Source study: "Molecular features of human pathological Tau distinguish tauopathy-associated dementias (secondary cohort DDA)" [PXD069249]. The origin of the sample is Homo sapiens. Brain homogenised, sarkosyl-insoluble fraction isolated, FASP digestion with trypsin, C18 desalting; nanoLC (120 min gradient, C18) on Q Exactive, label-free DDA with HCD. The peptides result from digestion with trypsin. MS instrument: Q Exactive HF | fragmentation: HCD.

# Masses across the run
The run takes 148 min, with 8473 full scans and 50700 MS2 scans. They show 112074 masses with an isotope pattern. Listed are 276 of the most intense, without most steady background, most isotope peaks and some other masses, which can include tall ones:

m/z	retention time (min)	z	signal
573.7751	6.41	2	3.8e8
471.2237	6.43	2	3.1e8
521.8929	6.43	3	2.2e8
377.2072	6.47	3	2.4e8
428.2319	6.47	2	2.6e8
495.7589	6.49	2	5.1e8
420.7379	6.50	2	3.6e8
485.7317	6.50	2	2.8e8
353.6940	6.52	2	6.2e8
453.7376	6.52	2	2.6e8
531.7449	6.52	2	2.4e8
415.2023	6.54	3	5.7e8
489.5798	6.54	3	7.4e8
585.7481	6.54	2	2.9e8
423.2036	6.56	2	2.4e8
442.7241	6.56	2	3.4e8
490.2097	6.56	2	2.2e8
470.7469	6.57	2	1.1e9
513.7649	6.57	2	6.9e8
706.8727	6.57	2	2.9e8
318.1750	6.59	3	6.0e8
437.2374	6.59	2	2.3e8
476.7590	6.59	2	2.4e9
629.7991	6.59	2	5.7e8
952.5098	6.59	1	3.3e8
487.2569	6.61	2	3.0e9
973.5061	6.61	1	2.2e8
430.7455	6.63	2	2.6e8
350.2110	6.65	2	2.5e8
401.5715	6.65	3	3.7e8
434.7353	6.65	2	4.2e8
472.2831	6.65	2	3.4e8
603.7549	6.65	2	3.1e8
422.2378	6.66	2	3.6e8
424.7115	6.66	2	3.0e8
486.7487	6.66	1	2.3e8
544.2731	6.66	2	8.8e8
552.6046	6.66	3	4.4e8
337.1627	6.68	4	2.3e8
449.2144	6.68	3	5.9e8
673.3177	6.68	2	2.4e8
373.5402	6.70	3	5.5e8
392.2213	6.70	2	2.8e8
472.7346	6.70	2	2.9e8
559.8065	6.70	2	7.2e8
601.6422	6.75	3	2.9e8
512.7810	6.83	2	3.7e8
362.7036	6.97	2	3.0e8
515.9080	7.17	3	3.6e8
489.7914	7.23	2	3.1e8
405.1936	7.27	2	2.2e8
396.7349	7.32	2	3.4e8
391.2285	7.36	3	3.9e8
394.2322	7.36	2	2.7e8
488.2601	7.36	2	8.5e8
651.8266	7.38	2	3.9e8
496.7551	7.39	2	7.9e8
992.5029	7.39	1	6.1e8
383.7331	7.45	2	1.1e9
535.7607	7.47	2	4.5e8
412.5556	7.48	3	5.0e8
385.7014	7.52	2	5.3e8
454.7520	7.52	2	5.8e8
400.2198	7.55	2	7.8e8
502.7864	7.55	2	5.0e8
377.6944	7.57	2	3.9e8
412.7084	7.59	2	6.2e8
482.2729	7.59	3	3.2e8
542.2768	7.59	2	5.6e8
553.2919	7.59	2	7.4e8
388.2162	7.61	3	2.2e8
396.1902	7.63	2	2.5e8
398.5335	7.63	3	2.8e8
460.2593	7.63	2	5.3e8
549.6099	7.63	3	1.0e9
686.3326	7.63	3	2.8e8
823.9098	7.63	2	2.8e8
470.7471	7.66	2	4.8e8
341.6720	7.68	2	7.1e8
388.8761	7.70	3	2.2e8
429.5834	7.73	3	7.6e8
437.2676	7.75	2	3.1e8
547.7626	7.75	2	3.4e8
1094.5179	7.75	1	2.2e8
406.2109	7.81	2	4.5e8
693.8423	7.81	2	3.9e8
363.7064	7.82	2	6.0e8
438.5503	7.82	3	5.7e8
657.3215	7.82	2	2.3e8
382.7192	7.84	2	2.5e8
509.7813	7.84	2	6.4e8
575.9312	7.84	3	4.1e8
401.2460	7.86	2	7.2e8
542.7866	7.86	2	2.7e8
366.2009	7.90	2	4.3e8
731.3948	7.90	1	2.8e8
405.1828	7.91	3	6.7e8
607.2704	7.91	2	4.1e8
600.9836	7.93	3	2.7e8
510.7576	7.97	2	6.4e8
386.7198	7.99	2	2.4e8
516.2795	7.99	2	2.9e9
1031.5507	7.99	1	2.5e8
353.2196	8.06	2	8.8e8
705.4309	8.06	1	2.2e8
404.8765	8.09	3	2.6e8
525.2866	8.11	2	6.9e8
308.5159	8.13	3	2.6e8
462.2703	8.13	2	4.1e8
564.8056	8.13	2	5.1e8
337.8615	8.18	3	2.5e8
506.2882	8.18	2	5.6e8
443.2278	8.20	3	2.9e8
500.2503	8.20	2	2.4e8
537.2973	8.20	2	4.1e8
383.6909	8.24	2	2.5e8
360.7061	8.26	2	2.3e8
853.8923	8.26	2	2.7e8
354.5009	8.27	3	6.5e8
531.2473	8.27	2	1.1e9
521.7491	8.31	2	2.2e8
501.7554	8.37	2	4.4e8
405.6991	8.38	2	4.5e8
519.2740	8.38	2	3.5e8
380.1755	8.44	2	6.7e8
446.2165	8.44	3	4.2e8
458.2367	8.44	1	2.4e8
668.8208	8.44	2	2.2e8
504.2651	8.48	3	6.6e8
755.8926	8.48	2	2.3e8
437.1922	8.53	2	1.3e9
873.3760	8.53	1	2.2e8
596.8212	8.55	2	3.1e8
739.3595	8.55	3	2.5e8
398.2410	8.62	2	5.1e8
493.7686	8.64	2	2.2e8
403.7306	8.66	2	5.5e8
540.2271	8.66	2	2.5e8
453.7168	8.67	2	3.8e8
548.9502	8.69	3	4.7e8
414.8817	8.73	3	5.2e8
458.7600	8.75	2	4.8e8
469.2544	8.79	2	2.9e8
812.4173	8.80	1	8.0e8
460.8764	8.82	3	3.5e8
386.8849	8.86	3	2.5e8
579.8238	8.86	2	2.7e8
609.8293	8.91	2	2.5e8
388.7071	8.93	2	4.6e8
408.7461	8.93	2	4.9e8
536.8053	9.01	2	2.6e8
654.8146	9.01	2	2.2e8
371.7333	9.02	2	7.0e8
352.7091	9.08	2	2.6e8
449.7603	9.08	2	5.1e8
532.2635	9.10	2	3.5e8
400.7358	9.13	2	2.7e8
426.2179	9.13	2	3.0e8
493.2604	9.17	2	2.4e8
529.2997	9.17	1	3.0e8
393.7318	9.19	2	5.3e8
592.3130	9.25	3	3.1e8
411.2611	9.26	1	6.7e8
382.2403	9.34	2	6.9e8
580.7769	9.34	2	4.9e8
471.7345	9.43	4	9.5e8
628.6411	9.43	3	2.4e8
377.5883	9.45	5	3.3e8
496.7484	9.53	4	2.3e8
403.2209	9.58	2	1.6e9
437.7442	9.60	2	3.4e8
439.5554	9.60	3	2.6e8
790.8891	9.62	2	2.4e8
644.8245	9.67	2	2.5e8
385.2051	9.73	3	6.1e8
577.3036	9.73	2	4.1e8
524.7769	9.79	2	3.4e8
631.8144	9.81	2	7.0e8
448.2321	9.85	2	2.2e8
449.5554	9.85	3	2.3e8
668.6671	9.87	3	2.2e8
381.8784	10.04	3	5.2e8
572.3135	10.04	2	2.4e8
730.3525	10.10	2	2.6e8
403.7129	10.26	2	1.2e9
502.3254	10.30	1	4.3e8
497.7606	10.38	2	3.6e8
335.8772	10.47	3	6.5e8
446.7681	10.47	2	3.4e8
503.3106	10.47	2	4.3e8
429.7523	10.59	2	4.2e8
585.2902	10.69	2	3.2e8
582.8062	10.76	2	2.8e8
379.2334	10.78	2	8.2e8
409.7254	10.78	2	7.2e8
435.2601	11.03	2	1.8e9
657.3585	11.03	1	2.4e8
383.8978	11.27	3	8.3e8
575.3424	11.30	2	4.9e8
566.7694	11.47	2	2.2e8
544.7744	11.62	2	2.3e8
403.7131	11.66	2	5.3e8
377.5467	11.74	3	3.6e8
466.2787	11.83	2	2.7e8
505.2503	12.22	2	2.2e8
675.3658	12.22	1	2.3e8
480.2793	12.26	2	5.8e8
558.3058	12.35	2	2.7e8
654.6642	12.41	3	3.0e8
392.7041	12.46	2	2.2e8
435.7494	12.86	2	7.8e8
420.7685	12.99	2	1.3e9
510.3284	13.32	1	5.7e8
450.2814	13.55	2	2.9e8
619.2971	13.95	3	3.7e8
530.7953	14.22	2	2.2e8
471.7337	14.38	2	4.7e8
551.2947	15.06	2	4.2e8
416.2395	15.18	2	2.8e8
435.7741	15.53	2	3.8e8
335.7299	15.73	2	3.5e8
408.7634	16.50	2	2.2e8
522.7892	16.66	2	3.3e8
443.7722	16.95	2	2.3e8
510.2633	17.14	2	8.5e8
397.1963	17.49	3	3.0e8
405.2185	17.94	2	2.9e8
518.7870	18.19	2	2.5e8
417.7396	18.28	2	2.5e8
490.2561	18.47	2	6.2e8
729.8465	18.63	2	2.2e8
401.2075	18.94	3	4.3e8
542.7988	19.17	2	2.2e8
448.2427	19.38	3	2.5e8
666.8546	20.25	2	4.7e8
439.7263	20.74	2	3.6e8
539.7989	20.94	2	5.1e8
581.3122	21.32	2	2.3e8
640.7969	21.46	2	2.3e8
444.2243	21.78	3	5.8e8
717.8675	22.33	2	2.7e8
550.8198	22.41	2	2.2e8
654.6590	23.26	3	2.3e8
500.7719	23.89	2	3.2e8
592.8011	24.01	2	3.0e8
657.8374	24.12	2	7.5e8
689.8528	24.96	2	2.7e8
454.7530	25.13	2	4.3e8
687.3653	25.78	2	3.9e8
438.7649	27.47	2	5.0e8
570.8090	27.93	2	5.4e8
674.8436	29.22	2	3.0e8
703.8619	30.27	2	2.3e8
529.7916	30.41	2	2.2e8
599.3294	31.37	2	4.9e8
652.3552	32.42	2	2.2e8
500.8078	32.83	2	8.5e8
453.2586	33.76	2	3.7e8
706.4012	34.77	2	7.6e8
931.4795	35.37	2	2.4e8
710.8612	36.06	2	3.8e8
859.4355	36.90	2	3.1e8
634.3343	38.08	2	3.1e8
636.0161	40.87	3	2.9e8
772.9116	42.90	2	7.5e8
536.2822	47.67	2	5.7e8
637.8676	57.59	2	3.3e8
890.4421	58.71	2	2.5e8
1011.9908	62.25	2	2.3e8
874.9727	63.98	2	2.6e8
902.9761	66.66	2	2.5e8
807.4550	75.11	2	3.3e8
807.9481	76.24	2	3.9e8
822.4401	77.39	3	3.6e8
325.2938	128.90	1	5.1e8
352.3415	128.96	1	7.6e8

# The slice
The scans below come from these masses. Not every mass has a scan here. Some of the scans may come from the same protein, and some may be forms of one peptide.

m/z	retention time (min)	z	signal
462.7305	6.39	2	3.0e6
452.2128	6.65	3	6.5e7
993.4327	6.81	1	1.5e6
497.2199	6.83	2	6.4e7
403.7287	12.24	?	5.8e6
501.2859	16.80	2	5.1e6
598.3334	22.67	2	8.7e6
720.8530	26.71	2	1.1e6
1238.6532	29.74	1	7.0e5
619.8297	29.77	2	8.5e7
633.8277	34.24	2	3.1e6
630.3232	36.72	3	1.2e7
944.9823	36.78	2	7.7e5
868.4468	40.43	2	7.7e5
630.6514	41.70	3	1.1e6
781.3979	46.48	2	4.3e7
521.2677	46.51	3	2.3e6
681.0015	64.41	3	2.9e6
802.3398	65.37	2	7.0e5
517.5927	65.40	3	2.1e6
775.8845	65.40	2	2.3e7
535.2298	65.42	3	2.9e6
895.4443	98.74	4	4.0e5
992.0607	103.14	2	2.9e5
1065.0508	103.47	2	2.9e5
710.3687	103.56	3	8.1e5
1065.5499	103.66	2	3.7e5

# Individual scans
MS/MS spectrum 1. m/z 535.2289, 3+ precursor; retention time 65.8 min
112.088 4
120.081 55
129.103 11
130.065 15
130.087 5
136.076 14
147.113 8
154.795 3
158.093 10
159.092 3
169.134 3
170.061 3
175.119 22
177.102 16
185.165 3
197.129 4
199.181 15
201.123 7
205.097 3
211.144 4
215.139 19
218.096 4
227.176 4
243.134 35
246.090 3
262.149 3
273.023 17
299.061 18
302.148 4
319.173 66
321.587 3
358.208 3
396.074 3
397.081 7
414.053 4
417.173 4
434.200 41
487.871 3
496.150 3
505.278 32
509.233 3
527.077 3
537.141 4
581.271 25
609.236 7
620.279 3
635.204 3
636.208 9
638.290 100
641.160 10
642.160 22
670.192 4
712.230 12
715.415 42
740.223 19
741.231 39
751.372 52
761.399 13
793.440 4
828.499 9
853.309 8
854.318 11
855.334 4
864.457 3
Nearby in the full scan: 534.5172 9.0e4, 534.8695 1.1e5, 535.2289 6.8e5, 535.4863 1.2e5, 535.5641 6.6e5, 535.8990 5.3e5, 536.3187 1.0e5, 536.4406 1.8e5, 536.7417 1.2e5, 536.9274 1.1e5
Annotation: y1 +R = 175.119 | y2 +S = 262.149 | y3 +G = 319.173 | y4 +D = 434.200 | y5 +F = 581.271 | y6 +G = 638.290 | y7 +L = 751.372 | y8 +I = 864.457 | b2 +AC[Propionamide] = 246.090 | b5 +NLD[Cation:Fe] = 641.160 | b6 +V = 740.223 | b7 +I = 853.309 | y1-17 = 158.093 | y3-17 = 302.148 | y4-17 = 417.173 | y6-18 = 620.279 | a2 = 218.096 | a6 = 712.230 | int(GF-28) = 177.102 | int(IL-28) = 199.181 | int(GF) = 205.097 | int(IL) = 227.176 | int(NLD[Cation:Fe]) = 396.074 | imm(R-17) = 112.088 | imm(F) = 120.081
Interpretation: AC[Propionamide]NLDVILGFDGSR + an iron(III) ion in place of three protons (+52.911 Da) (site open)
Reliability: 0.90
Source protein: Collagen alpha-3(VI) chain (COL6A3, P12111)

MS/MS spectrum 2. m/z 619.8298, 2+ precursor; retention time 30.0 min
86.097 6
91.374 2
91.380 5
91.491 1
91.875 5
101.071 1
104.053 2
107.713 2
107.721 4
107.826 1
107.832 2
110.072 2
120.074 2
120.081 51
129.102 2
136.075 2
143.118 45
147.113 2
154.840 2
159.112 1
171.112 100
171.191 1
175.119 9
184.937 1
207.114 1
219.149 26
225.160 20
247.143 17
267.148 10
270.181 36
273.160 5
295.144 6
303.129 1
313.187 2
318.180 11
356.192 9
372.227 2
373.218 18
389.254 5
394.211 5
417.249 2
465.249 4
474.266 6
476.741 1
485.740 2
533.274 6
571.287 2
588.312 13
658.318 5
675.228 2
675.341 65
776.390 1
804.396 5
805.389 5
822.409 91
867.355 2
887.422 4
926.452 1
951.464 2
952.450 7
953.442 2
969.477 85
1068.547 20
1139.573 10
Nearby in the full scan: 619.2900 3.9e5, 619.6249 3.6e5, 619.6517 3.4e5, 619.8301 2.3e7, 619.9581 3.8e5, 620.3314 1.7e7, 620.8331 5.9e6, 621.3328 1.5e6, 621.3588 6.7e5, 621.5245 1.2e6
Annotation: y1 +R = 175.119 | y3 +PT = 373.218 | y4 +T = 474.266 | y5 +N = 588.312 | y6 +S = 675.341 | y7 +F = 822.409 | y8 +F = 969.477 | y9 +V = 1068.547 | y10 +A = 1139.573 | b2 +VA = 171.112 | b3 +V = 270.181 | b4 +F = 417.249 | y3-17 = 356.192 | y5-17 = 571.287 | y6-17 = 658.318 | y7-18 = 804.396 | y7-17 = 805.389 | y8-18 = 951.464 | y8-17 = 952.450 | a2 = 143.118 | a4 = 389.254 | int(VF-28) = 219.149 | int(VF) = 247.143 | int(FF-28) = 267.148 | int(FF) = 295.144 | int(SNT) = 303.129 | int(AVF) = 318.180 | int(VFF) = 394.211 | int(AVFF) = 465.249 | imm(F) = 120.081
Interpretation: VAVFFSNTPTR
Reliability: 0.99
Source protein: Collagen alpha-3(VI) chain (COL6A3, P12111)

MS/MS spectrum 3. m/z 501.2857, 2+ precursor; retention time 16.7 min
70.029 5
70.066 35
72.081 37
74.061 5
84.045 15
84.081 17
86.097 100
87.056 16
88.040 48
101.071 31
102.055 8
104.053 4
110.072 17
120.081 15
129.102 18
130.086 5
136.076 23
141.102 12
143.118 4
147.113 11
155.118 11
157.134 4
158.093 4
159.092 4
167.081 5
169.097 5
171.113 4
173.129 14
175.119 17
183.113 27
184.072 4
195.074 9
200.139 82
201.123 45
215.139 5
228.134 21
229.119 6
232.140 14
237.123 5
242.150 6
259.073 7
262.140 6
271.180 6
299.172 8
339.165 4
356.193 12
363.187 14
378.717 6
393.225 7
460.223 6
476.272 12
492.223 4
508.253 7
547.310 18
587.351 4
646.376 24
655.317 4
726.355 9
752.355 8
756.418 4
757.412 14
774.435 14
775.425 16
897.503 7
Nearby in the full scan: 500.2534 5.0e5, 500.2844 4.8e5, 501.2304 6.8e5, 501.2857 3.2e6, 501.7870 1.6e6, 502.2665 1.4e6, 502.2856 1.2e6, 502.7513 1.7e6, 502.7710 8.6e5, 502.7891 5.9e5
Annotation: y1 +K = 147.113 | y2 +S[Formyl] = 262.140 | y3 +T = 363.187 | y4 +L = 476.272 | y5 +A = 547.310 | y6 +V = 646.376 | y7 +Q = 774.435 | b2 +NL = 228.134 | b3 +Q = 356.193 | y1-18 = 129.102 | y1-17 = 130.086 | y7-18 = 756.418 | y7-17 = 757.412 | y7-18^2+ = 378.717 | b3-17 = 339.165 | a1 = 87.056 | a2 = 200.139 | int(VA-28) = 143.118 | int(VA) = 171.113 | int(LT) = 215.139 | int(LQ) = 242.150 | int(QVA) = 299.172 | imm(V) = 72.081 | imm(T) = 74.061 | imm(Q-17) = 84.045 | imm(K-17) = 84.081 | imm(L/I) = 86.097 | imm(Q) = 101.071
Interpretation: NLQVALTS[Formyl]K
Reliability: 0.90
Source protein: Collagen alpha-3(VI) chain (COL6A3, P12111)

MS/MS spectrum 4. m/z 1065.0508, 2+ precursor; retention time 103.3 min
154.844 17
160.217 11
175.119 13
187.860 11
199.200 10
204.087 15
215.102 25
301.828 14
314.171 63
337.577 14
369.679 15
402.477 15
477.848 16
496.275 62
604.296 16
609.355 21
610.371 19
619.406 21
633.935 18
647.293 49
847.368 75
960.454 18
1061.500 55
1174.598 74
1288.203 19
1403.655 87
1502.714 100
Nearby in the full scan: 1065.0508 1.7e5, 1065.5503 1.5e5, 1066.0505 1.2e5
Annotation: y1 +R = 175.119 | y5 = 647.293 | y7 +AE = 847.368 | y8 +I = 960.454 | y9 +T = 1061.500 | y10 +L = 1174.598 | y12 +ND = 1403.655 | y13 +V = 1502.714 | b2 +DV = 215.102 | b3 +V = 314.171 | b5-18 = 496.275 | b6-18 = 609.355
Interpretation: DVVLSIVNDLTIAESNC[Propionamide]PR
Reliability: 0.99
Source protein: Collagen alpha-3(VI) chain (COL6A3, P12111)

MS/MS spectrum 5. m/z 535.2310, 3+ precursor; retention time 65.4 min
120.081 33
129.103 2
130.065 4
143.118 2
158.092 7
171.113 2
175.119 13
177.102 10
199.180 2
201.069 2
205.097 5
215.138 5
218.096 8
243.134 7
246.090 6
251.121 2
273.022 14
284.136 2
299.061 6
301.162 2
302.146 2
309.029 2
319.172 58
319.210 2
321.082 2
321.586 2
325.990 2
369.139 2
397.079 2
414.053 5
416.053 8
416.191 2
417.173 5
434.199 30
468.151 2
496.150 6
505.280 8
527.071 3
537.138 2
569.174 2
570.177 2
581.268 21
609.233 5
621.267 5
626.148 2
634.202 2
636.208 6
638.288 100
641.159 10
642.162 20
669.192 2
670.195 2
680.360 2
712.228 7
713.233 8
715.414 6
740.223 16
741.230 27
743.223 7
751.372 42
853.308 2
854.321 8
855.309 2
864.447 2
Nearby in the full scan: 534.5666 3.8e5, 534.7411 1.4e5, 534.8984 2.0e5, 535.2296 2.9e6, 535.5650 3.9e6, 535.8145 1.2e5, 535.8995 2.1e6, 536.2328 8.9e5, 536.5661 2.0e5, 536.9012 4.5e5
The same precursor as scan 1 and at about the same time. Recurring here: that scan's b6, b7, y1, y3, y4, y5, y6 and y7.
Annotation: y1 +R = 175.119 | y3 +GS = 319.172 | y4 +D = 434.199 | y5 +F = 581.268 | y6 +G = 638.288 | y7 +L = 751.372 | b2 +AC[Propionamide] = 246.090 | b5 +NLD[Cation:Fe] = 641.159 | b6 +V = 740.223 | b7 +I = 853.308 | y1-17 = 158.092 | y3-18 = 301.162 | y3-17 = 302.146 | y4-18 = 416.191 | y4-17 = 417.173 | y6-17 = 621.267 | a2 = 218.096 | a6 = 712.228 | int(LG-28) = 143.118 | int(LG) = 171.113 | int(GF-28) = 177.102 | int(GF) = 205.097 | imm(F) = 120.081
Interpretation: AC[Propionamide]NLDVILGFDGSR with an iron(III) ion in place of three protons (+52.911 Da) (unlocalised)
Reliability: 0.90
Source protein: Collagen alpha-3(VI) chain (COL6A3, P12111)

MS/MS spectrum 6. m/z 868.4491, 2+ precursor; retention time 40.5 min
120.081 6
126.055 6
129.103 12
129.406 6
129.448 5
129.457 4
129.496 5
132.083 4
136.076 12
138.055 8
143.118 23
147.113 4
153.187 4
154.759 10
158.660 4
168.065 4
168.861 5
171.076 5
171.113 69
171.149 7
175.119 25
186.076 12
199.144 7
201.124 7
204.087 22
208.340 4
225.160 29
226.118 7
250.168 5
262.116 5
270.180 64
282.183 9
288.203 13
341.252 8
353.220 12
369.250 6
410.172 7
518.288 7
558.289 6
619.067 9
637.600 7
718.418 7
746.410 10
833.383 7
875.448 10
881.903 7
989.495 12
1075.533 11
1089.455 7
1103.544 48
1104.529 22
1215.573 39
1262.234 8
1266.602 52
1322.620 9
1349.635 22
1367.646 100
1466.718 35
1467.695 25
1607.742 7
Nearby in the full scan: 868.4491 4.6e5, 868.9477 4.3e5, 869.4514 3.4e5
Annotation: y1 +R = 175.119 | y2 +I = 288.203 | y4 +TE = 518.288 | y6 +VT[Formyl] = 746.410 | y7 +E = 875.448 | y8 +N = 989.495 | y9 +N = 1103.544 | y10 +Y = 1266.602 | y11 +T = 1367.646 | y12 +V = 1466.718 | b2 +VA = 171.113 | b3 +V = 270.180 | b4 +V = 369.250 | y11-18 = 1349.635 | a2 = 143.118 | int(VV-28) = 171.149 | int(VV) = 199.144 | int(VT) = 201.124 | imm(Y) = 136.076
Interpretation: VAVVTYNNEVT[Formyl]TEIR
Reliability: 0.75
Other candidates: VAVVTYNNEVTT[Formyl]EIR, probability 0.15; none of these, probability 0.10
Source protein: Collagen alpha-3(VI) chain (COL6A3, P12111)

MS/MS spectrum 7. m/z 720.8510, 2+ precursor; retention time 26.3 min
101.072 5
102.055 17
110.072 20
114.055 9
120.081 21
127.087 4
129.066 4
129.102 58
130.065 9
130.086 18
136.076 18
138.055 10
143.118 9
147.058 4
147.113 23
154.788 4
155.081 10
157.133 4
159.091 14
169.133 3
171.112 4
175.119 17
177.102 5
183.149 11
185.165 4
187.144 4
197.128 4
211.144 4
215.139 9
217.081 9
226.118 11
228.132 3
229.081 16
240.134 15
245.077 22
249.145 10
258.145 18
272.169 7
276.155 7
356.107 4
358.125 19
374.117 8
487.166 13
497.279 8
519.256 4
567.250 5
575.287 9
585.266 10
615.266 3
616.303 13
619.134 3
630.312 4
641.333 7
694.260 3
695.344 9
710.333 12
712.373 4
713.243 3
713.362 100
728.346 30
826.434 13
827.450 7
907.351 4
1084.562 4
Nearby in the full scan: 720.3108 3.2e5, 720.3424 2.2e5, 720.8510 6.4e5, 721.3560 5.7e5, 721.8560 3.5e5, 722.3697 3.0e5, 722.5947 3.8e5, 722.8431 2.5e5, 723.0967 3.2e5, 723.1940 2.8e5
Annotation: y1 +K = 147.113 | y2 +E = 276.155 | y4 +GW = 519.256 | y5 +P = 616.303 | y6 +P = 713.362 | b1 +[Acetyl]-A = 114.055 | b2 +D = 229.081 | b3 +E = 358.125 | b4 +E = 487.166 | b5 +K = 615.266 | b6 +L = 728.346 | y1-18 = 129.102 | y1-17 = 130.086 | y2-18 = 258.145 | y6-18 = 695.344 | b6-18 = 710.333 | int(PG-28) = 127.087 | int(PG) = 155.081 | int(LP-28) = 183.149 | int(LP) = 211.144 | int(DE-28) = 217.081 | int(DE) = 245.077 | int(DEE-18) = 356.107 | int(DEE) = 374.117 | imm(E) = 102.055 | imm(W) = 159.091
Interpretation: [Acetyl]-ADEEKLPPGWEK
Reliability: 0.99
Source protein: Peptidyl-prolyl cis-trans isomerase NIMA-interacting 1 (PIN1, Q13526) (or a close relative)

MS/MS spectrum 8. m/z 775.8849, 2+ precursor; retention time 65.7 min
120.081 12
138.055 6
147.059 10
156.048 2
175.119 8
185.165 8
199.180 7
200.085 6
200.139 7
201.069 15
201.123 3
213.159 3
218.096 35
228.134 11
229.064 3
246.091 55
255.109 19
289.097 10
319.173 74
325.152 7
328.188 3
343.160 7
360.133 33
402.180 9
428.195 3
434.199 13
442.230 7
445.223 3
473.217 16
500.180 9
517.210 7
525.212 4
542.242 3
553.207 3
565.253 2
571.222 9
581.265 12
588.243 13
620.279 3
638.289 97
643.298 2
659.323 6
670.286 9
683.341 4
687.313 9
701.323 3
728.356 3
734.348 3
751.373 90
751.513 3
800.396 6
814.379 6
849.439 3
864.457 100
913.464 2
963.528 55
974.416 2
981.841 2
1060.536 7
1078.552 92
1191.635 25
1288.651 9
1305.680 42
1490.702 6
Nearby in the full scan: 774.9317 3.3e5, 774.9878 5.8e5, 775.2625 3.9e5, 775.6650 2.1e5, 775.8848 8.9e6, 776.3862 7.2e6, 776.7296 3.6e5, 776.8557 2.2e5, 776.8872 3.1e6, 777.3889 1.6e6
Compared with scan 1, this peptide measures about 52.91 Da lighter. The peaks in common include that scan's b2, y1, y3, y4, y5, y6, y7 and y8. Moved by the same mass: scan 1's b5 to 588.243, b6 to 687.313, b7 to 800.396.
Annotation: y1 +R = 175.119 | y3 +GS = 319.173 | y4 +D = 434.199 | y5 +F = 581.265 | y6 +G = 638.289 | y7 +L = 751.373 | y8 +I = 864.457 | y9 +V = 963.528 | y10 +D = 1078.552 | y11 +L = 1191.635 | y12 +N = 1305.680 | b2 +AC[Propionamide] = 246.091 | b3 +N = 360.133 | b4 +L = 473.217 | b5 +D = 588.243 | b6 +V = 687.313 | b7 +I = 800.396 | y6-18 = 620.279 | y7-17 = 734.348 | y10-18 = 1060.536 | y12-17 = 1288.651 | b5-17 = 571.222 | b6-17 = 670.286 | a2 = 218.096 | a4 = 445.223 | int(VI-28) = 185.165 | int(NL-28) = 200.139 | int(VI) = 213.159 | int(NL) = 228.134 | int(C[Propionamide]N) = 289.097 | int(LDV) = 328.188 | int(NLD) = 343.160 | int(C[Propionamide]NL) = 402.180 | int(NLDV) = 442.230 | int(C[Propionamide]NLD) = 517.210 | imm(F) = 120.081
Interpretation: AC[Propionamide]NLDVILGFDGSR
Reliability: 0.99
Source protein: Collagen alpha-3(VI) chain (COL6A3, P12111)

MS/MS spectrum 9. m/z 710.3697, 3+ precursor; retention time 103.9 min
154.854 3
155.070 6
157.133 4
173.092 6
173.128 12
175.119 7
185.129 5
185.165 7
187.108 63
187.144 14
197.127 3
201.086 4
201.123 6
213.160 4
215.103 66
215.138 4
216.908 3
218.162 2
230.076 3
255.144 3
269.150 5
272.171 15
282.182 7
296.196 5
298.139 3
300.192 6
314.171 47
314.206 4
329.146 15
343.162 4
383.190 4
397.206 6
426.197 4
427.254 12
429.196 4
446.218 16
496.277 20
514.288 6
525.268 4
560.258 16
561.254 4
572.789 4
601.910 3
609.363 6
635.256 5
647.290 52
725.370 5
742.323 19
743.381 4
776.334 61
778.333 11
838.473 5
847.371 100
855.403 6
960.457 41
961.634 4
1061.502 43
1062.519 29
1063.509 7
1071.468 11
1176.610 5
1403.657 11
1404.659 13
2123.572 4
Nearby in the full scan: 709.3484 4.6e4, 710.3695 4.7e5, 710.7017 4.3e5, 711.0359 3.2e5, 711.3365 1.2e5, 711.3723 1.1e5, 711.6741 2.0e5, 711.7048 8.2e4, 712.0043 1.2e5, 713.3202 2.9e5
Same neutral mass as scan 4, at another charge. Recurring here: scan 4's b2, b3, y1, y5, y7, y8, y9 and y12.
Annotation: y1 +R = 175.119 | y2 +P = 272.171 | y3 +C[Propionamide] = 446.218 | y4 +N = 560.258 | y5 +S = 647.290 | y6 +E = 776.334 | y7 +A = 847.371 | y8 +I = 960.457 | y9 +T = 1061.502 | y12 +NDL = 1403.657 | b2 +DV = 215.103 | b3 +V = 314.171 | b4 +L = 427.254 | b5 +S = 514.288 | y2-17 = 255.144 | y3-17 = 429.196 | b5-18 = 496.277 | b6-18 = 609.363 | a2 = 187.108 | int(IA-28) = 157.133 | int(AE-28) = 173.092 | int(LS-28) = 173.128 | int(IA) = 185.129 | int(VL-28) = 185.165 | int(LT-28) = 187.144 | int(LT-18) = 197.127 | int(AE) = 201.086 | int(LS) = 201.123 | int(VL) = 213.160 | int(LT) = 215.138 | int(ND) = 230.076 | int(VLS-18) = 282.182 | int(LSI-18) = 296.196 | int(VLS) = 300.192 | int(LSI) = 314.206 | int(VND) = 329.146 | int(NDL) = 343.162 | y12 M+1 = 1404.659
Interpretation: DVVLSIVNDLTIAESNC[Propionamide]PR
Reliability: 0.99
Source protein: Collagen alpha-3(VI) chain (COL6A3, P12111)

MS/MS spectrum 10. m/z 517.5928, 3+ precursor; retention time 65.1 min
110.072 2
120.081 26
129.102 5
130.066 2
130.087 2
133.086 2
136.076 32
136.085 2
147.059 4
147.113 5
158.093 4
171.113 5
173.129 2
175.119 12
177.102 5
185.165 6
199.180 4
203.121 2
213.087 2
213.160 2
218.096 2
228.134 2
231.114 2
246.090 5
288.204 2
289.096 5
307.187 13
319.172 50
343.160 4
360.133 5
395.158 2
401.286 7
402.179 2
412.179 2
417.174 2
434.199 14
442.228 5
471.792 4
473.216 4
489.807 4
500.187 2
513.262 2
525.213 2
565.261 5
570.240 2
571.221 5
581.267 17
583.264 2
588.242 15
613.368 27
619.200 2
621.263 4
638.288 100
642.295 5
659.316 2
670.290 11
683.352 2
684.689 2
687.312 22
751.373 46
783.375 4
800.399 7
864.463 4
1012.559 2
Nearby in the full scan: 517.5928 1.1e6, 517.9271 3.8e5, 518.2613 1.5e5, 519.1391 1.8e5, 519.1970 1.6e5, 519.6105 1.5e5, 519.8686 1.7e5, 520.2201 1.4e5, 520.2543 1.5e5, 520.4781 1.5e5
The same neutral mass as scan 8, at another charge. The peaks in common include scan 8's b7, y1, y3, y4, y5, y6, y7 and y8.
Annotation: y1 +R = 175.119 | y3 +GS = 319.172 | y4 +D = 434.199 | y5 +F = 581.267 | y6 +G = 638.288 | y7 +L = 751.373 | y8 +I = 864.463 | b2 +AC[Propionamide] = 246.090 | b3 +N = 360.133 | b4 +L = 473.216 | b5 +D = 588.242 | b6 +V = 687.312 | b7 +I = 800.399 | y1-17 = 158.093 | y4-17 = 417.174 | y6-17 = 621.263 | b5-17 = 571.221 | b6-17 = 670.290 | b7-17 = 783.375 | a2 = 218.096 | a6 = 659.316 | int(LG) = 171.113 | int(VI-28) = 185.165 | int(VI) = 213.160 | int(NL) = 228.134 | int(C[Propionamide]N) = 289.096 | int(NLD) = 343.160 | int(C[Propionamide]NL) = 402.179 | int(NLDV) = 442.228 | imm(F) = 120.081
Interpretation: AC[Propionamide]NLDVILGFDGSR
Reliability: 0.99
Source protein: Collagen alpha-3(VI) chain (COL6A3, P12111)

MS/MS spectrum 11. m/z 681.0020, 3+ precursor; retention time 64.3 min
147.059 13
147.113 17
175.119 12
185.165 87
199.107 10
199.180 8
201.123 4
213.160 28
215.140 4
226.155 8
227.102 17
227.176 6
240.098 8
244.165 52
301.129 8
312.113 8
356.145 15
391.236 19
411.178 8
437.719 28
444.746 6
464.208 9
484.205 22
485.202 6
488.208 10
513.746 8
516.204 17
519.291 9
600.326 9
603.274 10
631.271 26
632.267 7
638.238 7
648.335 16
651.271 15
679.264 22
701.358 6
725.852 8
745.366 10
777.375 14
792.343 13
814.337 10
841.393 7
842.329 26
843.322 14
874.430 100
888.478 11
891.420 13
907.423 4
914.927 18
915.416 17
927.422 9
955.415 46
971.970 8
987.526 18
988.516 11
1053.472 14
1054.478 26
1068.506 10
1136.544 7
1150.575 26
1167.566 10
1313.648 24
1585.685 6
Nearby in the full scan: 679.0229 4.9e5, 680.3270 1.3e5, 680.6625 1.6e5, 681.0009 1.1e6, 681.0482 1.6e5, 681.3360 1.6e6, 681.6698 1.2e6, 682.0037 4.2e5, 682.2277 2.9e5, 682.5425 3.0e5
Annotation: y1 +K = 147.113 | y2 +P = 244.165 | y3 +F = 391.236 | y4 +Q = 519.291 | y5 +E = 648.335 | y6 +E = 777.375 | y7 +P = 874.430 | y7^2+ = 437.719 | y8 +L = 987.526 | y9 +Y = 1150.575 | y10 +Y = 1313.648 | y11^2+ +H = 725.852 | y14^2+ +GFC[Propionamide] = 914.927 | b2 +VL = 213.160 | b7 = 891.420 | b8 +Y = 1054.478 | b9 +L = 1167.566 | y2-18 = 226.155 | a2 = 185.165 | int(PE-28) = 199.107 | int(PE) = 227.102 | int(HY) = 301.129 | int(C[Propionamide]H) = 312.113 | int(PEE) = 356.145 | int(PEEQ) = 484.205 | int(GFC[Propionamide]H) = 516.204 | int(PEEQF) = 631.271 | int(C[Propionamide]HYY) = 638.238
Interpretation: VLGFC[Propionamide]HYYLPEEQFPK
Reliability: 0.99
Source protein: Sodium/potassium-transporting ATPase subunit alpha-3 (ATP1A3, P13637)

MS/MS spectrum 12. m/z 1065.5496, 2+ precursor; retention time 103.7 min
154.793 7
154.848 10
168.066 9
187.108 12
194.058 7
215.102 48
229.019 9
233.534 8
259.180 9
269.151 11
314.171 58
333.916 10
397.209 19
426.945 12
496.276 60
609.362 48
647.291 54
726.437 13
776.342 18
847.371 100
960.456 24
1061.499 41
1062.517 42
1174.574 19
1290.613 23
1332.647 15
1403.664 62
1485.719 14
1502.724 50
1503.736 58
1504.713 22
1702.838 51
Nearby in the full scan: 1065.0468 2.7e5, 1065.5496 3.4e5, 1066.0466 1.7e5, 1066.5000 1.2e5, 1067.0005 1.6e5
Annotation: y5 = 647.291 | y7 +AE = 847.371 | y8 +I = 960.456 | y9 +T = 1061.499 | y12 +NDL = 1403.664 | y13 +V = 1502.724 | y15 +SI = 1702.838 | b2 +DV = 215.102 | b3 +V = 314.171 | b7 = 726.437 | b5-18 = 496.276 | b6-18 = 609.362 | a2 = 187.108 | y13 M+1 = 1503.736
Interpretation: DVVLSIVNDLTIAESNC[Propionamide]PR with an M+1 precursor
Reliability: 0.99
Source protein: Collagen alpha-3(VI) chain (COL6A3, P12111)

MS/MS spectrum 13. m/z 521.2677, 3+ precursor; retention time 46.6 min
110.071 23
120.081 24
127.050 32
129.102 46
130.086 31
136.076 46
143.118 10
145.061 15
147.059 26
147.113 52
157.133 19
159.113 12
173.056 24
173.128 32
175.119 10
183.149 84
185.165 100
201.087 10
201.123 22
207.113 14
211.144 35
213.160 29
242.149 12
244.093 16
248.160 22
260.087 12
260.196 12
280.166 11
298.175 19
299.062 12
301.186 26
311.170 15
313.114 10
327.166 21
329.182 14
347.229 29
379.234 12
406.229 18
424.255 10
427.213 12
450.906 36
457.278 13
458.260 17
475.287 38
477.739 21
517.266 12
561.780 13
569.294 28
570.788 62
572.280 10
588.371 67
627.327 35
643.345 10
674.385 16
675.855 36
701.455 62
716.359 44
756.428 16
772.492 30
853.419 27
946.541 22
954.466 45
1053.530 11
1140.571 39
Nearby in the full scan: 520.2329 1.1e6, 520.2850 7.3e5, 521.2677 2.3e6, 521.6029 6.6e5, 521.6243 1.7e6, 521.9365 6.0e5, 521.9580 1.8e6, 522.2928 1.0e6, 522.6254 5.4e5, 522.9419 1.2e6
Annotation: y1 +K = 147.113 | y2 +I = 260.196 | y3 +S = 347.229 | y4 +Q = 475.287 | y5 +I = 588.371 | y6 +L = 701.455 | y7 +A = 772.492 | y8 +C[Propionamide] = 946.541 | b2 +GD = 173.056 | b3 +S = 260.087 | y1-18 = 129.102 | y1-17 = 130.086 | y4-18 = 457.278 | y4-17 = 458.260 | y11-17^2+ = 643.345 | a2 = 145.061 | int(IQS-18) = 311.170 | int(IQS) = 329.182
Interpretation: GDSIDQC[Propionamide]ALIQSIK
Reliability: 0.99
Source protein: Collagen alpha-3(VI) chain (COL6A3, P12111)

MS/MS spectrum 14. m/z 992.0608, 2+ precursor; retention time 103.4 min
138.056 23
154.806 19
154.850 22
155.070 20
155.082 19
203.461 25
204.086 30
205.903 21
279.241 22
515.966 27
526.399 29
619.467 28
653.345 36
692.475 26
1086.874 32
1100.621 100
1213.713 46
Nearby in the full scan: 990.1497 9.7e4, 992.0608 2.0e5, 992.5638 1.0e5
Annotation: y11 = 1100.621 | y12 +L = 1213.713
Interpretation: WVWALLLLAALGSGRAER with an M+1 precursor
Reliability: 0.50
Other candidates: none of these, probability 0.50
Source protein: Retinol-binding protein 4 (RBP4, P02753), if the peptide is right

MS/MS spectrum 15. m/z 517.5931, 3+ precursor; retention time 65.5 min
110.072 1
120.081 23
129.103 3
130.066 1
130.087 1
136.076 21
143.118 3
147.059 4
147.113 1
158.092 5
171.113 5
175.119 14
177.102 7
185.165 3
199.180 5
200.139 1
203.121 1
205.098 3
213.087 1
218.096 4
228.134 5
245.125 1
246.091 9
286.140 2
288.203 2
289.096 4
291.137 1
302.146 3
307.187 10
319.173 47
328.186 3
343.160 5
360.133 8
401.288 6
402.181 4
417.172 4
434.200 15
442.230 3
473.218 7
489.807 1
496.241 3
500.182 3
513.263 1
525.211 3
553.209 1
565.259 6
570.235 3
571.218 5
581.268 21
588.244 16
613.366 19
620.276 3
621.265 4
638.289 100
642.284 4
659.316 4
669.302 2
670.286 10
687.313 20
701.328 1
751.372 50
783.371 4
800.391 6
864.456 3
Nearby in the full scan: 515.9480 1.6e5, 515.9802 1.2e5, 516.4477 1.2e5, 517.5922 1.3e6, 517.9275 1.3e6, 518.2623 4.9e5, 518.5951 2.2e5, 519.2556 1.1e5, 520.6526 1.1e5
Same precursor as scan 10 and at about the same time. Recurring here: that scan's b7, y1, y3, y4, y5, y6, y7 and y8.
Annotation: y1 +R = 175.119 | y3 +GS = 319.173 | y4 +D = 434.200 | y5 +F = 581.268 | y5^2+ = 291.137 | y6 +G = 638.289 | y7 +L = 751.372 | y8 +I = 864.456 | b2 +AC[Propionamide] = 246.091 | b3 +N = 360.133 | b4 +L = 473.218 | b5 +D = 588.244 | b6 +V = 687.313 | b7 +I = 800.391 | y1-17 = 158.092 | y2-17 = 245.125 | y3-17 = 302.146 | y4-17 = 417.172 | y6-18 = 620.276 | y6-17 = 621.265 | b5-18 = 570.235 | b5-17 = 571.218 | b6-18 = 669.302 | b6-17 = 670.286 | b7-17 = 783.371 | a2 = 218.096 | a6 = 659.316 | int(LG-28) = 143.118 | int(LG) = 171.113 | int(GF-28) = 177.102 | int(NL-28) = 200.139 | int(GF) = 205.098 | int(NL) = 228.134 | int(C[Propionamide]N) = 289.096 | int(LDV) = 328.186 | int(NLD) = 343.160 | int(C[Propionamide]NL) = 402.181 | int(NLDV) = 442.230 | imm(F) = 120.081
Interpretation: AC[Propionamide]NLDVILGFDGSR
Reliability: 0.99
Source protein: Collagen alpha-3(VI) chain (COL6A3, P12111)

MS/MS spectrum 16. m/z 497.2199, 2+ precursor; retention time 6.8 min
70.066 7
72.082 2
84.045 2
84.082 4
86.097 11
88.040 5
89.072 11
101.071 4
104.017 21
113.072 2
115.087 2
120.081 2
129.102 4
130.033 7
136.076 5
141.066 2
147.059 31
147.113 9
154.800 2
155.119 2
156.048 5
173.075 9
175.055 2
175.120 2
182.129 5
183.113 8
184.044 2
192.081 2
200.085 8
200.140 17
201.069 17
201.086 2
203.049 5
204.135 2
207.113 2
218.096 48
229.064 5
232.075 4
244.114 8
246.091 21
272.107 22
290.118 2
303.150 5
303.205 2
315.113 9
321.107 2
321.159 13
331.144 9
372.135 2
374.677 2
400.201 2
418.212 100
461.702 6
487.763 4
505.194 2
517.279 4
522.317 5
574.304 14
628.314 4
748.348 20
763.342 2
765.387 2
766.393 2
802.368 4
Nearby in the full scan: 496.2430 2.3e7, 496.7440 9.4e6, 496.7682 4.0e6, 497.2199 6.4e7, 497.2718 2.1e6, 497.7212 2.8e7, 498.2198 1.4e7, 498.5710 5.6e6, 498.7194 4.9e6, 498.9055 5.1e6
Annotation: y1 +K = 147.113 | y2 +C[Propionamide] = 321.159 | y3 +P = 418.212 | y4 +V = 517.279 | y5 +G = 574.304 | y6 +C[Propionamide] = 748.348 | y6^2+ = 374.677 | y7^2+ +C[Propionamide] = 461.702 | b2 +AC[Propionamide] = 246.091 | y1-18 = 129.102 | y2-18 = 303.150 | y3-18 = 400.201 | a2 = 218.096 | int(C[Propionamide]G) = 232.075 | int(PC[Propionamide]-28) = 244.114 | int(PC[Propionamide]) = 272.107 | int(C[Propionamide]GV) = 331.144 | int(C[Propionamide]C[Propionamide]GV) = 505.194 | imm(P) = 70.066 | imm(V) = 72.082 | imm(K-17) = 84.082
Interpretation: AC[Propionamide]C[Propionamide]GVPC[Propionamide]K
Reliability: 0.99
Source protein: Collagen alpha-3(VI) chain (COL6A3, P12111)

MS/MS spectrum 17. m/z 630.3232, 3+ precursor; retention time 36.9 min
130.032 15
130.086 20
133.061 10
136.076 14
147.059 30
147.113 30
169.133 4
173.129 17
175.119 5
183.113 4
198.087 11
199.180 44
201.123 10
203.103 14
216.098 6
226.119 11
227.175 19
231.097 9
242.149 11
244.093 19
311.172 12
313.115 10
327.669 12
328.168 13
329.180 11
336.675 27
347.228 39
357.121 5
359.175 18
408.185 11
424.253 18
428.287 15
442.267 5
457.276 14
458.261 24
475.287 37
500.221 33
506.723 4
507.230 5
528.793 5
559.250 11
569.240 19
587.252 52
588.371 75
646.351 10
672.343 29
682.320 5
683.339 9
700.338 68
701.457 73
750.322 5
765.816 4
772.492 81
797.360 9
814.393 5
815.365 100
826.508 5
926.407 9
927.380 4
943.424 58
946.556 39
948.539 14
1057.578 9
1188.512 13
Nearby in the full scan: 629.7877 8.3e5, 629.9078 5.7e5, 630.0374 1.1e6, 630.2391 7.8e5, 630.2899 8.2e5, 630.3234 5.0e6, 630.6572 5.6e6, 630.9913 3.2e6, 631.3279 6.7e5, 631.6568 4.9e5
Compared with scan 13, the neutral mass is about 327.17 Da heavier. Recurring here: scan 13's y1, y3, y4, y5, y6 and y7. Shifted by that mass: that scan's b2 to 500.221 (b5 here), b3 to 587.252 (b6 here).
Annotation: y1 +K = 147.113 | y3 +SI = 347.228 | y4 +Q = 475.287 | y5 +I = 588.371 | y6 +L = 701.457 | y7 +A = 772.492 | b3 +GNR = 328.168 | b5 +GD = 500.221 | b6 +S = 587.252 | b7 +I = 700.338 | b8 +D = 815.365 | b8^2+ = 408.185 | b9 +Q = 943.424 | b11 +C[Propionamide]A = 1188.512 | y1-17 = 130.086 | y4-18 = 457.276 | y4-17 = 458.261 | y9-17 = 1057.578 | y9-18^2+ = 528.793 | b6-18 = 569.240 | b7-18 = 682.320 | b8-18 = 797.360 | a7 = 672.343 | int(SI-28) = 173.129 | int(SI-18) = 183.113 | int(QS-18) = 198.087 | int(LI-28) = 199.180 | int(SI) = 201.123 | int(QS) = 216.098 | int(LI) = 227.175 | int(IQ) = 242.149 | int(DQ) = 244.093 | int(IQS-18) = 311.172 | int(IQS) = 329.180 | int(C[Propionamide]AL) = 359.175 | int(LIQS) = 442.267
Interpretation: GNRGDSIDQC[Propionamide]ALIQSIK
Reliability: 0.99
Source protein: Collagen alpha-3(VI) chain (COL6A3, P12111)

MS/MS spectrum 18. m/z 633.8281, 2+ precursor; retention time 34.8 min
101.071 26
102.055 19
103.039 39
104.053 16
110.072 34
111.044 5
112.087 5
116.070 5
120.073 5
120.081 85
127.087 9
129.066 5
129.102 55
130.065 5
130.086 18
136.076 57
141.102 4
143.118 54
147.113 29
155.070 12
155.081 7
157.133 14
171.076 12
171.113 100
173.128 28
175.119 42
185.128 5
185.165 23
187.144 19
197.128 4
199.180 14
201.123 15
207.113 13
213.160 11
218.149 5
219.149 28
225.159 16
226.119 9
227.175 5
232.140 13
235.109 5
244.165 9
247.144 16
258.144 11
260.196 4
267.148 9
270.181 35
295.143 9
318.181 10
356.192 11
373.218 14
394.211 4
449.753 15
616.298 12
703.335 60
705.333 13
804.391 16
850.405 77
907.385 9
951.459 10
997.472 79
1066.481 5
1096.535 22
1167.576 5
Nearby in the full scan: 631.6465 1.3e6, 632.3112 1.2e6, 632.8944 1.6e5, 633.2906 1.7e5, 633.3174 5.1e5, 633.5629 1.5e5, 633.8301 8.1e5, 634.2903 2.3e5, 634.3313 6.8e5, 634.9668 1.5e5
Compared with scan 2, this peptide measures about 28.00 Da heavier. Recurring here: that scan's b2, b3, y1 and y3. Shifted by that mass: scan 2's y5 to 616.298, y6 to 703.335, y7 to 850.405, y8 to 997.472, y9 to 1096.535.
Annotation: y1 +R = 175.119 | y3 +PT = 373.218 | y5 +NT[Formyl] = 616.298 | y6 +S = 703.335 | y7 +F = 850.405 | y8 +F = 997.472 | y9 +V = 1096.535 | y10 +A = 1167.576 | b2 +VA = 171.113 | b3 +V = 270.181 | y3-17 = 356.192 | a2 = 143.118 | int(FS-28) = 207.113 | int(VF-28) = 219.149 | int(FS) = 235.109 | int(VF) = 247.144 | int(FF-28) = 267.148 | int(FF) = 295.143 | int(AVF) = 318.181 | int(VFF) = 394.211 | imm(R-17) = 112.087 | imm(F) = 120.081
Interpretation: VAVFFSNT[Formyl]PTR
Reliability: 0.70
Other candidates: VAVFFS[Formyl]NTPTR, probability 0.15
Source protein: Collagen alpha-3(VI) chain (COL6A3, P12111)

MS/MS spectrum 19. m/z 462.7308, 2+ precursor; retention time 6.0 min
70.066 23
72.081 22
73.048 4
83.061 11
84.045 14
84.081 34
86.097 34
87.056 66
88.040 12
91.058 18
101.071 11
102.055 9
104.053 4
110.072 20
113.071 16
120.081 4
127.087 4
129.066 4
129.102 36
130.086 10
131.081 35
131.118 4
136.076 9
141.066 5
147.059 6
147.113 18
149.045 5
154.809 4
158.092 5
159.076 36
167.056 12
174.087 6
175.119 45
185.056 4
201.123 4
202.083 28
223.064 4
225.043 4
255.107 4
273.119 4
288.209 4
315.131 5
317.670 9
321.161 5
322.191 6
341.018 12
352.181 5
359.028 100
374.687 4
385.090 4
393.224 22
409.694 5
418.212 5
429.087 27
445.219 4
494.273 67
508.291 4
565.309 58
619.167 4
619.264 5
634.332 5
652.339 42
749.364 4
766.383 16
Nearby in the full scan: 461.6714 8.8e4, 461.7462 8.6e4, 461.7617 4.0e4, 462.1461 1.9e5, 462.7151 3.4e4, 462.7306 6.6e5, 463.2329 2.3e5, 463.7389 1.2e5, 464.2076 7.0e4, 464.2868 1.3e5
Annotation: y1 +R = 175.119 | y2 +F = 322.191 | y3 +A = 393.224 | y4 +T = 494.273 | y5 +A = 565.309 | y6 +S = 652.339 | y7 +N = 766.383 | b2 +AS = 159.076 | b3 +N = 273.119 | y1-17 = 158.092 | y6-18 = 634.332 | y6-18^2+ = 317.670 | y7-17 = 749.364 | y7-18^2+ = 374.687 | b2-18 = 141.066 | b3-18 = 255.107 | a2 = 131.081 | imm(N) = 87.056 | imm(F) = 120.081
Interpretation: ASNSATAFR
Reliability: 0.99
Source protein: Collagen alpha-3(VI) chain (COL6A3, P12111)

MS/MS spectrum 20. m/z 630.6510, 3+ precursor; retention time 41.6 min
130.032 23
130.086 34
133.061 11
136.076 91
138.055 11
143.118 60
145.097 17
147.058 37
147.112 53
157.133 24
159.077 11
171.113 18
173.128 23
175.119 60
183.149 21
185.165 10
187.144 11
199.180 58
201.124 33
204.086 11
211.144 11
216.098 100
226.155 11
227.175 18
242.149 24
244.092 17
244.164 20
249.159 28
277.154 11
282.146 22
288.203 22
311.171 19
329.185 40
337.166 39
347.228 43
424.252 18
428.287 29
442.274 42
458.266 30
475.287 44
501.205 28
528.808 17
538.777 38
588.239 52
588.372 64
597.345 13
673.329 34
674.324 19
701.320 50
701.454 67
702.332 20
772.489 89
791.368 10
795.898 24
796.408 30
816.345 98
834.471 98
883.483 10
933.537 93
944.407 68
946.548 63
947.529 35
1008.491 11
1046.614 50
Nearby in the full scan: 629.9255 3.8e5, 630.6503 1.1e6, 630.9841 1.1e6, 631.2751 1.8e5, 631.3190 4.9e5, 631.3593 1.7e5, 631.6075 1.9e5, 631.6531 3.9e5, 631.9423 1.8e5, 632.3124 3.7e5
Against scan 17, this peptide measures about 0.98 Da heavier. Shared peaks include that scan's y1, y3, y4, y5, y6 and y7. Moved by the same mass: scan 17's b5 to 501.205, b6 to 588.239, b7 to 701.320, b8 to 816.345, b9 to 944.407.
Annotation: y1 +K = 147.112 | y3 +SI = 347.228 | y4 +Q = 475.287 | y5 +I = 588.372 | y6 +L = 701.454 | y7 +A = 772.489 | y8 +C[Propionamide] = 946.548 | b5 = 501.205 | b6 +S = 588.239 | b7 +I = 701.320 | b8 +D = 816.345 | b9 +Q = 944.407 | y1-17 = 130.086 | y4-17 = 458.266 | a7 = 673.329
Interpretation: GN[Deamidated]RGDSIDQC[Propionamide]ALIQSIK
Reliability: 0.95
Source protein: Collagen alpha-3(VI) chain (COL6A3, P12111)

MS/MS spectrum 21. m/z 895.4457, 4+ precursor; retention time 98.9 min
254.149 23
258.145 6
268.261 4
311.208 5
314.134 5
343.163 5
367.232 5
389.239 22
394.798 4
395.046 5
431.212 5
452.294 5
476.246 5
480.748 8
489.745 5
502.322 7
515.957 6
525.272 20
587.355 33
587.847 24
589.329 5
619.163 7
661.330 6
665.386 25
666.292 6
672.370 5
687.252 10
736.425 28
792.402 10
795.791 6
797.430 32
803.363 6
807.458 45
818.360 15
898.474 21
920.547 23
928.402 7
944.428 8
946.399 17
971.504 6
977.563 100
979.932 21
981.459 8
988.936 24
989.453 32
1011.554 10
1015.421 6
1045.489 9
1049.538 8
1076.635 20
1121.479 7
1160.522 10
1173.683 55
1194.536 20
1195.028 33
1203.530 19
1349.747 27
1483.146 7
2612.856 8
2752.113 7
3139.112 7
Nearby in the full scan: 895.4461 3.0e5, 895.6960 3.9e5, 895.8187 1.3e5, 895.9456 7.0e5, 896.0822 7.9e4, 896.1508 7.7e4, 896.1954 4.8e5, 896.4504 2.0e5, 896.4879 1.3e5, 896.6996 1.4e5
Annotation: y3 +LEK = 389.239 | y4 +I = 502.322 | y5 +Y = 665.386 | y6 +A = 736.425 | y7 +A = 807.458 | y8 +L = 920.547 | y9 +G = 977.563 | y10 +V = 1076.635 | y11 +P = 1173.683 | y11^2+ = 587.355 | b7 = 818.360 | b8 +Q = 946.399 | b18^2+ = 988.936 | b19^2+ +L = 1045.489 | b22^2+ +NDS = 1203.530 | y2-18 = 258.145 | b6-18 = 687.252 | b8-18 = 928.402 | b11-18^2+ = 666.292 | b17-18^2+ = 944.428 | b18-18^2+ = 979.932 | b22-18^2+ = 1194.536 | b22-17^2+ = 1195.028 | int(PVG) = 254.149 | int(PDT) = 314.134 | int(LND) = 343.163 | int(PVGL) = 367.232
Interpretation: ESGYMHIQC[Propionamide]TKPDTVGSALNDSPVGLAAYILEK
Reliability: 0.90
Source protein: Epoxide hydrolase 1 (EPHX1, P07099)

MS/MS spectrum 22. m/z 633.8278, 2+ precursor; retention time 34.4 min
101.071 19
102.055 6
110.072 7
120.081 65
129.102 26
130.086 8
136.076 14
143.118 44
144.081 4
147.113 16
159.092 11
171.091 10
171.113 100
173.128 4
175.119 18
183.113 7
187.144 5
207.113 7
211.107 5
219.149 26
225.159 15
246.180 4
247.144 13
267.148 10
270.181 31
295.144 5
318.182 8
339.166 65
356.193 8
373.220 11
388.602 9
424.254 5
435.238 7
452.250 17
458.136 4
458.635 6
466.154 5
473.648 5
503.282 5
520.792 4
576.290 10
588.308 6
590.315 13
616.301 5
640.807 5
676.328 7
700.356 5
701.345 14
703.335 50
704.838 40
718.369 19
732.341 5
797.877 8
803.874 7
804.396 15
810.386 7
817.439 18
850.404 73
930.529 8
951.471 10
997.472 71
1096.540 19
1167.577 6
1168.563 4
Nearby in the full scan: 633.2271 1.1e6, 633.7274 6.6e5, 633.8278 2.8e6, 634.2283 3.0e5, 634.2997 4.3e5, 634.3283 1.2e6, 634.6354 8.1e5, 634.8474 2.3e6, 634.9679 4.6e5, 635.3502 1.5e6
Compared with scan 2, the neutral mass is about 28.00 Da heavier. Shared peaks include that scan's b2, b3, y1, y3 and y5. Moved by the same mass: that scan's y6 to 703.335, y7 to 850.404, y8 to 997.472, y9 to 1096.540, y10 to 1167.577.
Annotation: y1 +R = 175.119 | y3 +PT = 373.220 | y5 +NT = 588.308 | y6 +S[Formyl] = 703.335 | y7 +F = 850.404 | y8 +F = 997.472 | y9 +V = 1096.540 | y10 +A = 1167.577 | b2 +VA = 171.113 | b3 +V = 270.181 | y3-17 = 356.193 | a2 = 143.118 | int(VF-28) = 219.149 | int(VF) = 247.144 | int(FF-28) = 267.148 | int(FF) = 295.144 | int(AVF) = 318.182 | imm(F) = 120.081
Interpretation: VAVFFS[Formyl]NTPTR
Reliability: 0.65
Other candidates: VAVFFSNT[Formyl]PTR, probability 0.20
Source protein: Collagen alpha-3(VI) chain (COL6A3, P12111)

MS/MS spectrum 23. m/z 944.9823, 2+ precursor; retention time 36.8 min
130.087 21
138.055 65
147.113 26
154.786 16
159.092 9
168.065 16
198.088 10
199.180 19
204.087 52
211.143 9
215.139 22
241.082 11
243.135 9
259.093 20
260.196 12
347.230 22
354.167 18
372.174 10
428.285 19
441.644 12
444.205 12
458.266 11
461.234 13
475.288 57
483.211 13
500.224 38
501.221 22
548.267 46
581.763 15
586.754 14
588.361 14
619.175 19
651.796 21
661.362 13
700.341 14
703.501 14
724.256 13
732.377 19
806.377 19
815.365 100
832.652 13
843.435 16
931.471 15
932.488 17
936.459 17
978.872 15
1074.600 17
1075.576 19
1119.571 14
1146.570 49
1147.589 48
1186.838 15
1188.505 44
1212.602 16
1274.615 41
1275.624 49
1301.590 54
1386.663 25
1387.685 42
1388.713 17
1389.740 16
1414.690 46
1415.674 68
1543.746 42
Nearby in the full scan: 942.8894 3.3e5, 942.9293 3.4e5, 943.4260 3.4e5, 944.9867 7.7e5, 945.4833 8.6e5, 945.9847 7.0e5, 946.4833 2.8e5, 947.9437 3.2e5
Same neutral mass as scan 17, in a different charge state and at about the same time. Recurring here: scan 17's b5, b7, b8, b11, y1, y3 and y4.
Annotation: y1 +K = 147.113 | y2 +I = 260.196 | y3 +S = 347.230 | y4 +Q = 475.288 | y9 = 1074.600 | y12 +SID = 1389.740 | b5 = 500.224 | b7 +SI = 700.341 | b8 +D = 815.365 | b11 +QC[Propionamide]A = 1188.505 | b12 +L = 1301.590 | b13 +I = 1414.690 | y1-17 = 130.087 | y4-17 = 458.266 | b15-18^2+ = 806.377 | precursor-17^2+ = 936.459
Interpretation: GNRGDSIDQC[Propionamide]ALIQSIK
Reliability: 0.99
Source protein: Collagen alpha-3(VI) chain (COL6A3, P12111)

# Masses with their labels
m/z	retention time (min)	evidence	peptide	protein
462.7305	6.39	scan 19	ASNSATAFR	COL6A3
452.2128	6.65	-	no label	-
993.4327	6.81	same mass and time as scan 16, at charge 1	AC[Propionamide]C[Propionamide]GVPC[Propionamide]K	COL6A3
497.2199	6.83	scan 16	AC[Propionamide]C[Propionamide]GVPC[Propionamide]K	COL6A3
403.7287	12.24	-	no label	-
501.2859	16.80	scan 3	NLQVALTS[Formyl]K	COL6A3
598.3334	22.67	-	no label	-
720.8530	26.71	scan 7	[Acetyl]-ADEEKLPPGWEK	PIN1 (or a close relative)
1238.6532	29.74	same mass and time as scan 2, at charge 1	VAVFFSNTPTR	COL6A3
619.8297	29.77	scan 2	VAVFFSNTPTR	COL6A3
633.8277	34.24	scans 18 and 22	VAVFFSNT[Formyl]PTR (site uncertain)	COL6A3
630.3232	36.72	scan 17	GNRGDSIDQC[Propionamide]ALIQSIK	COL6A3
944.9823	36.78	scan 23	GNRGDSIDQC[Propionamide]ALIQSIK	COL6A3
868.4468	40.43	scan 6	VAVVTYNNEVT[Formyl]TEIR (site uncertain)	COL6A3
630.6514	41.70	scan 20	GN[Deamidated]RGDSIDQC[Propionamide]ALIQSIK	COL6A3
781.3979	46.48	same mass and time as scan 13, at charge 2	GDSIDQC[Propionamide]ALIQSIK	COL6A3
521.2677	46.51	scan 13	GDSIDQC[Propionamide]ALIQSIK	COL6A3
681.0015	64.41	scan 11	VLGFC[Propionamide]HYYLPEEQFPK	ATP1A3
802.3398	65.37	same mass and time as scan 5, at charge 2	AC[Propionamide]NLDVILGFDGSR with an iron(III) ion in place of three protons (+52.911 Da); the site is not settled	COL6A3
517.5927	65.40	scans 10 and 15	AC[Propionamide]NLDVILGFDGSR	COL6A3
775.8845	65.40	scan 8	AC[Propionamide]NLDVILGFDGSR	COL6A3
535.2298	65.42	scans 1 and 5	AC[Propionamide]NLDVILGFDGSR, carrying an iron(III) ion in place of three protons (+52.911 Da) at an undetermined site	COL6A3
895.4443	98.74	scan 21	ESGYMHIQC[Propionamide]TKPDTVGSALNDSPVGLAAYILEK	EPHX1
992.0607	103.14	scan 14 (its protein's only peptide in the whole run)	WVWALLLLAALGSGRAER with an M+1 precursor (uncertain)	RBP4, if the peptide is right (rests on one peptide)
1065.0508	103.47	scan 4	DVVLSIVNDLTIAESNC[Propionamide]PR	COL6A3
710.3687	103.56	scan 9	DVVLSIVNDLTIAESNC[Propionamide]PR	COL6A3
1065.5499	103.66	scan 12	DVVLSIVNDLTIAESNC[Propionamide]PR with an M+1 precursor	COL6A3

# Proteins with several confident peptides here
- Scans 1, 2, 3, 4, 5, 6, 8, 9, 10, 12, 13, 15, 16, 17, 18, 19, 20, 22 and 23: 9 peptides of Collagen alpha-3(VI) chain (COL6A3, P12111). These scans cover residues 1790-1798, 1834-1847, 2028-2035, 2368-2384, 2423-2441, 2445-2459, 2475-2483 and 2511-2521 of its 3177 residues.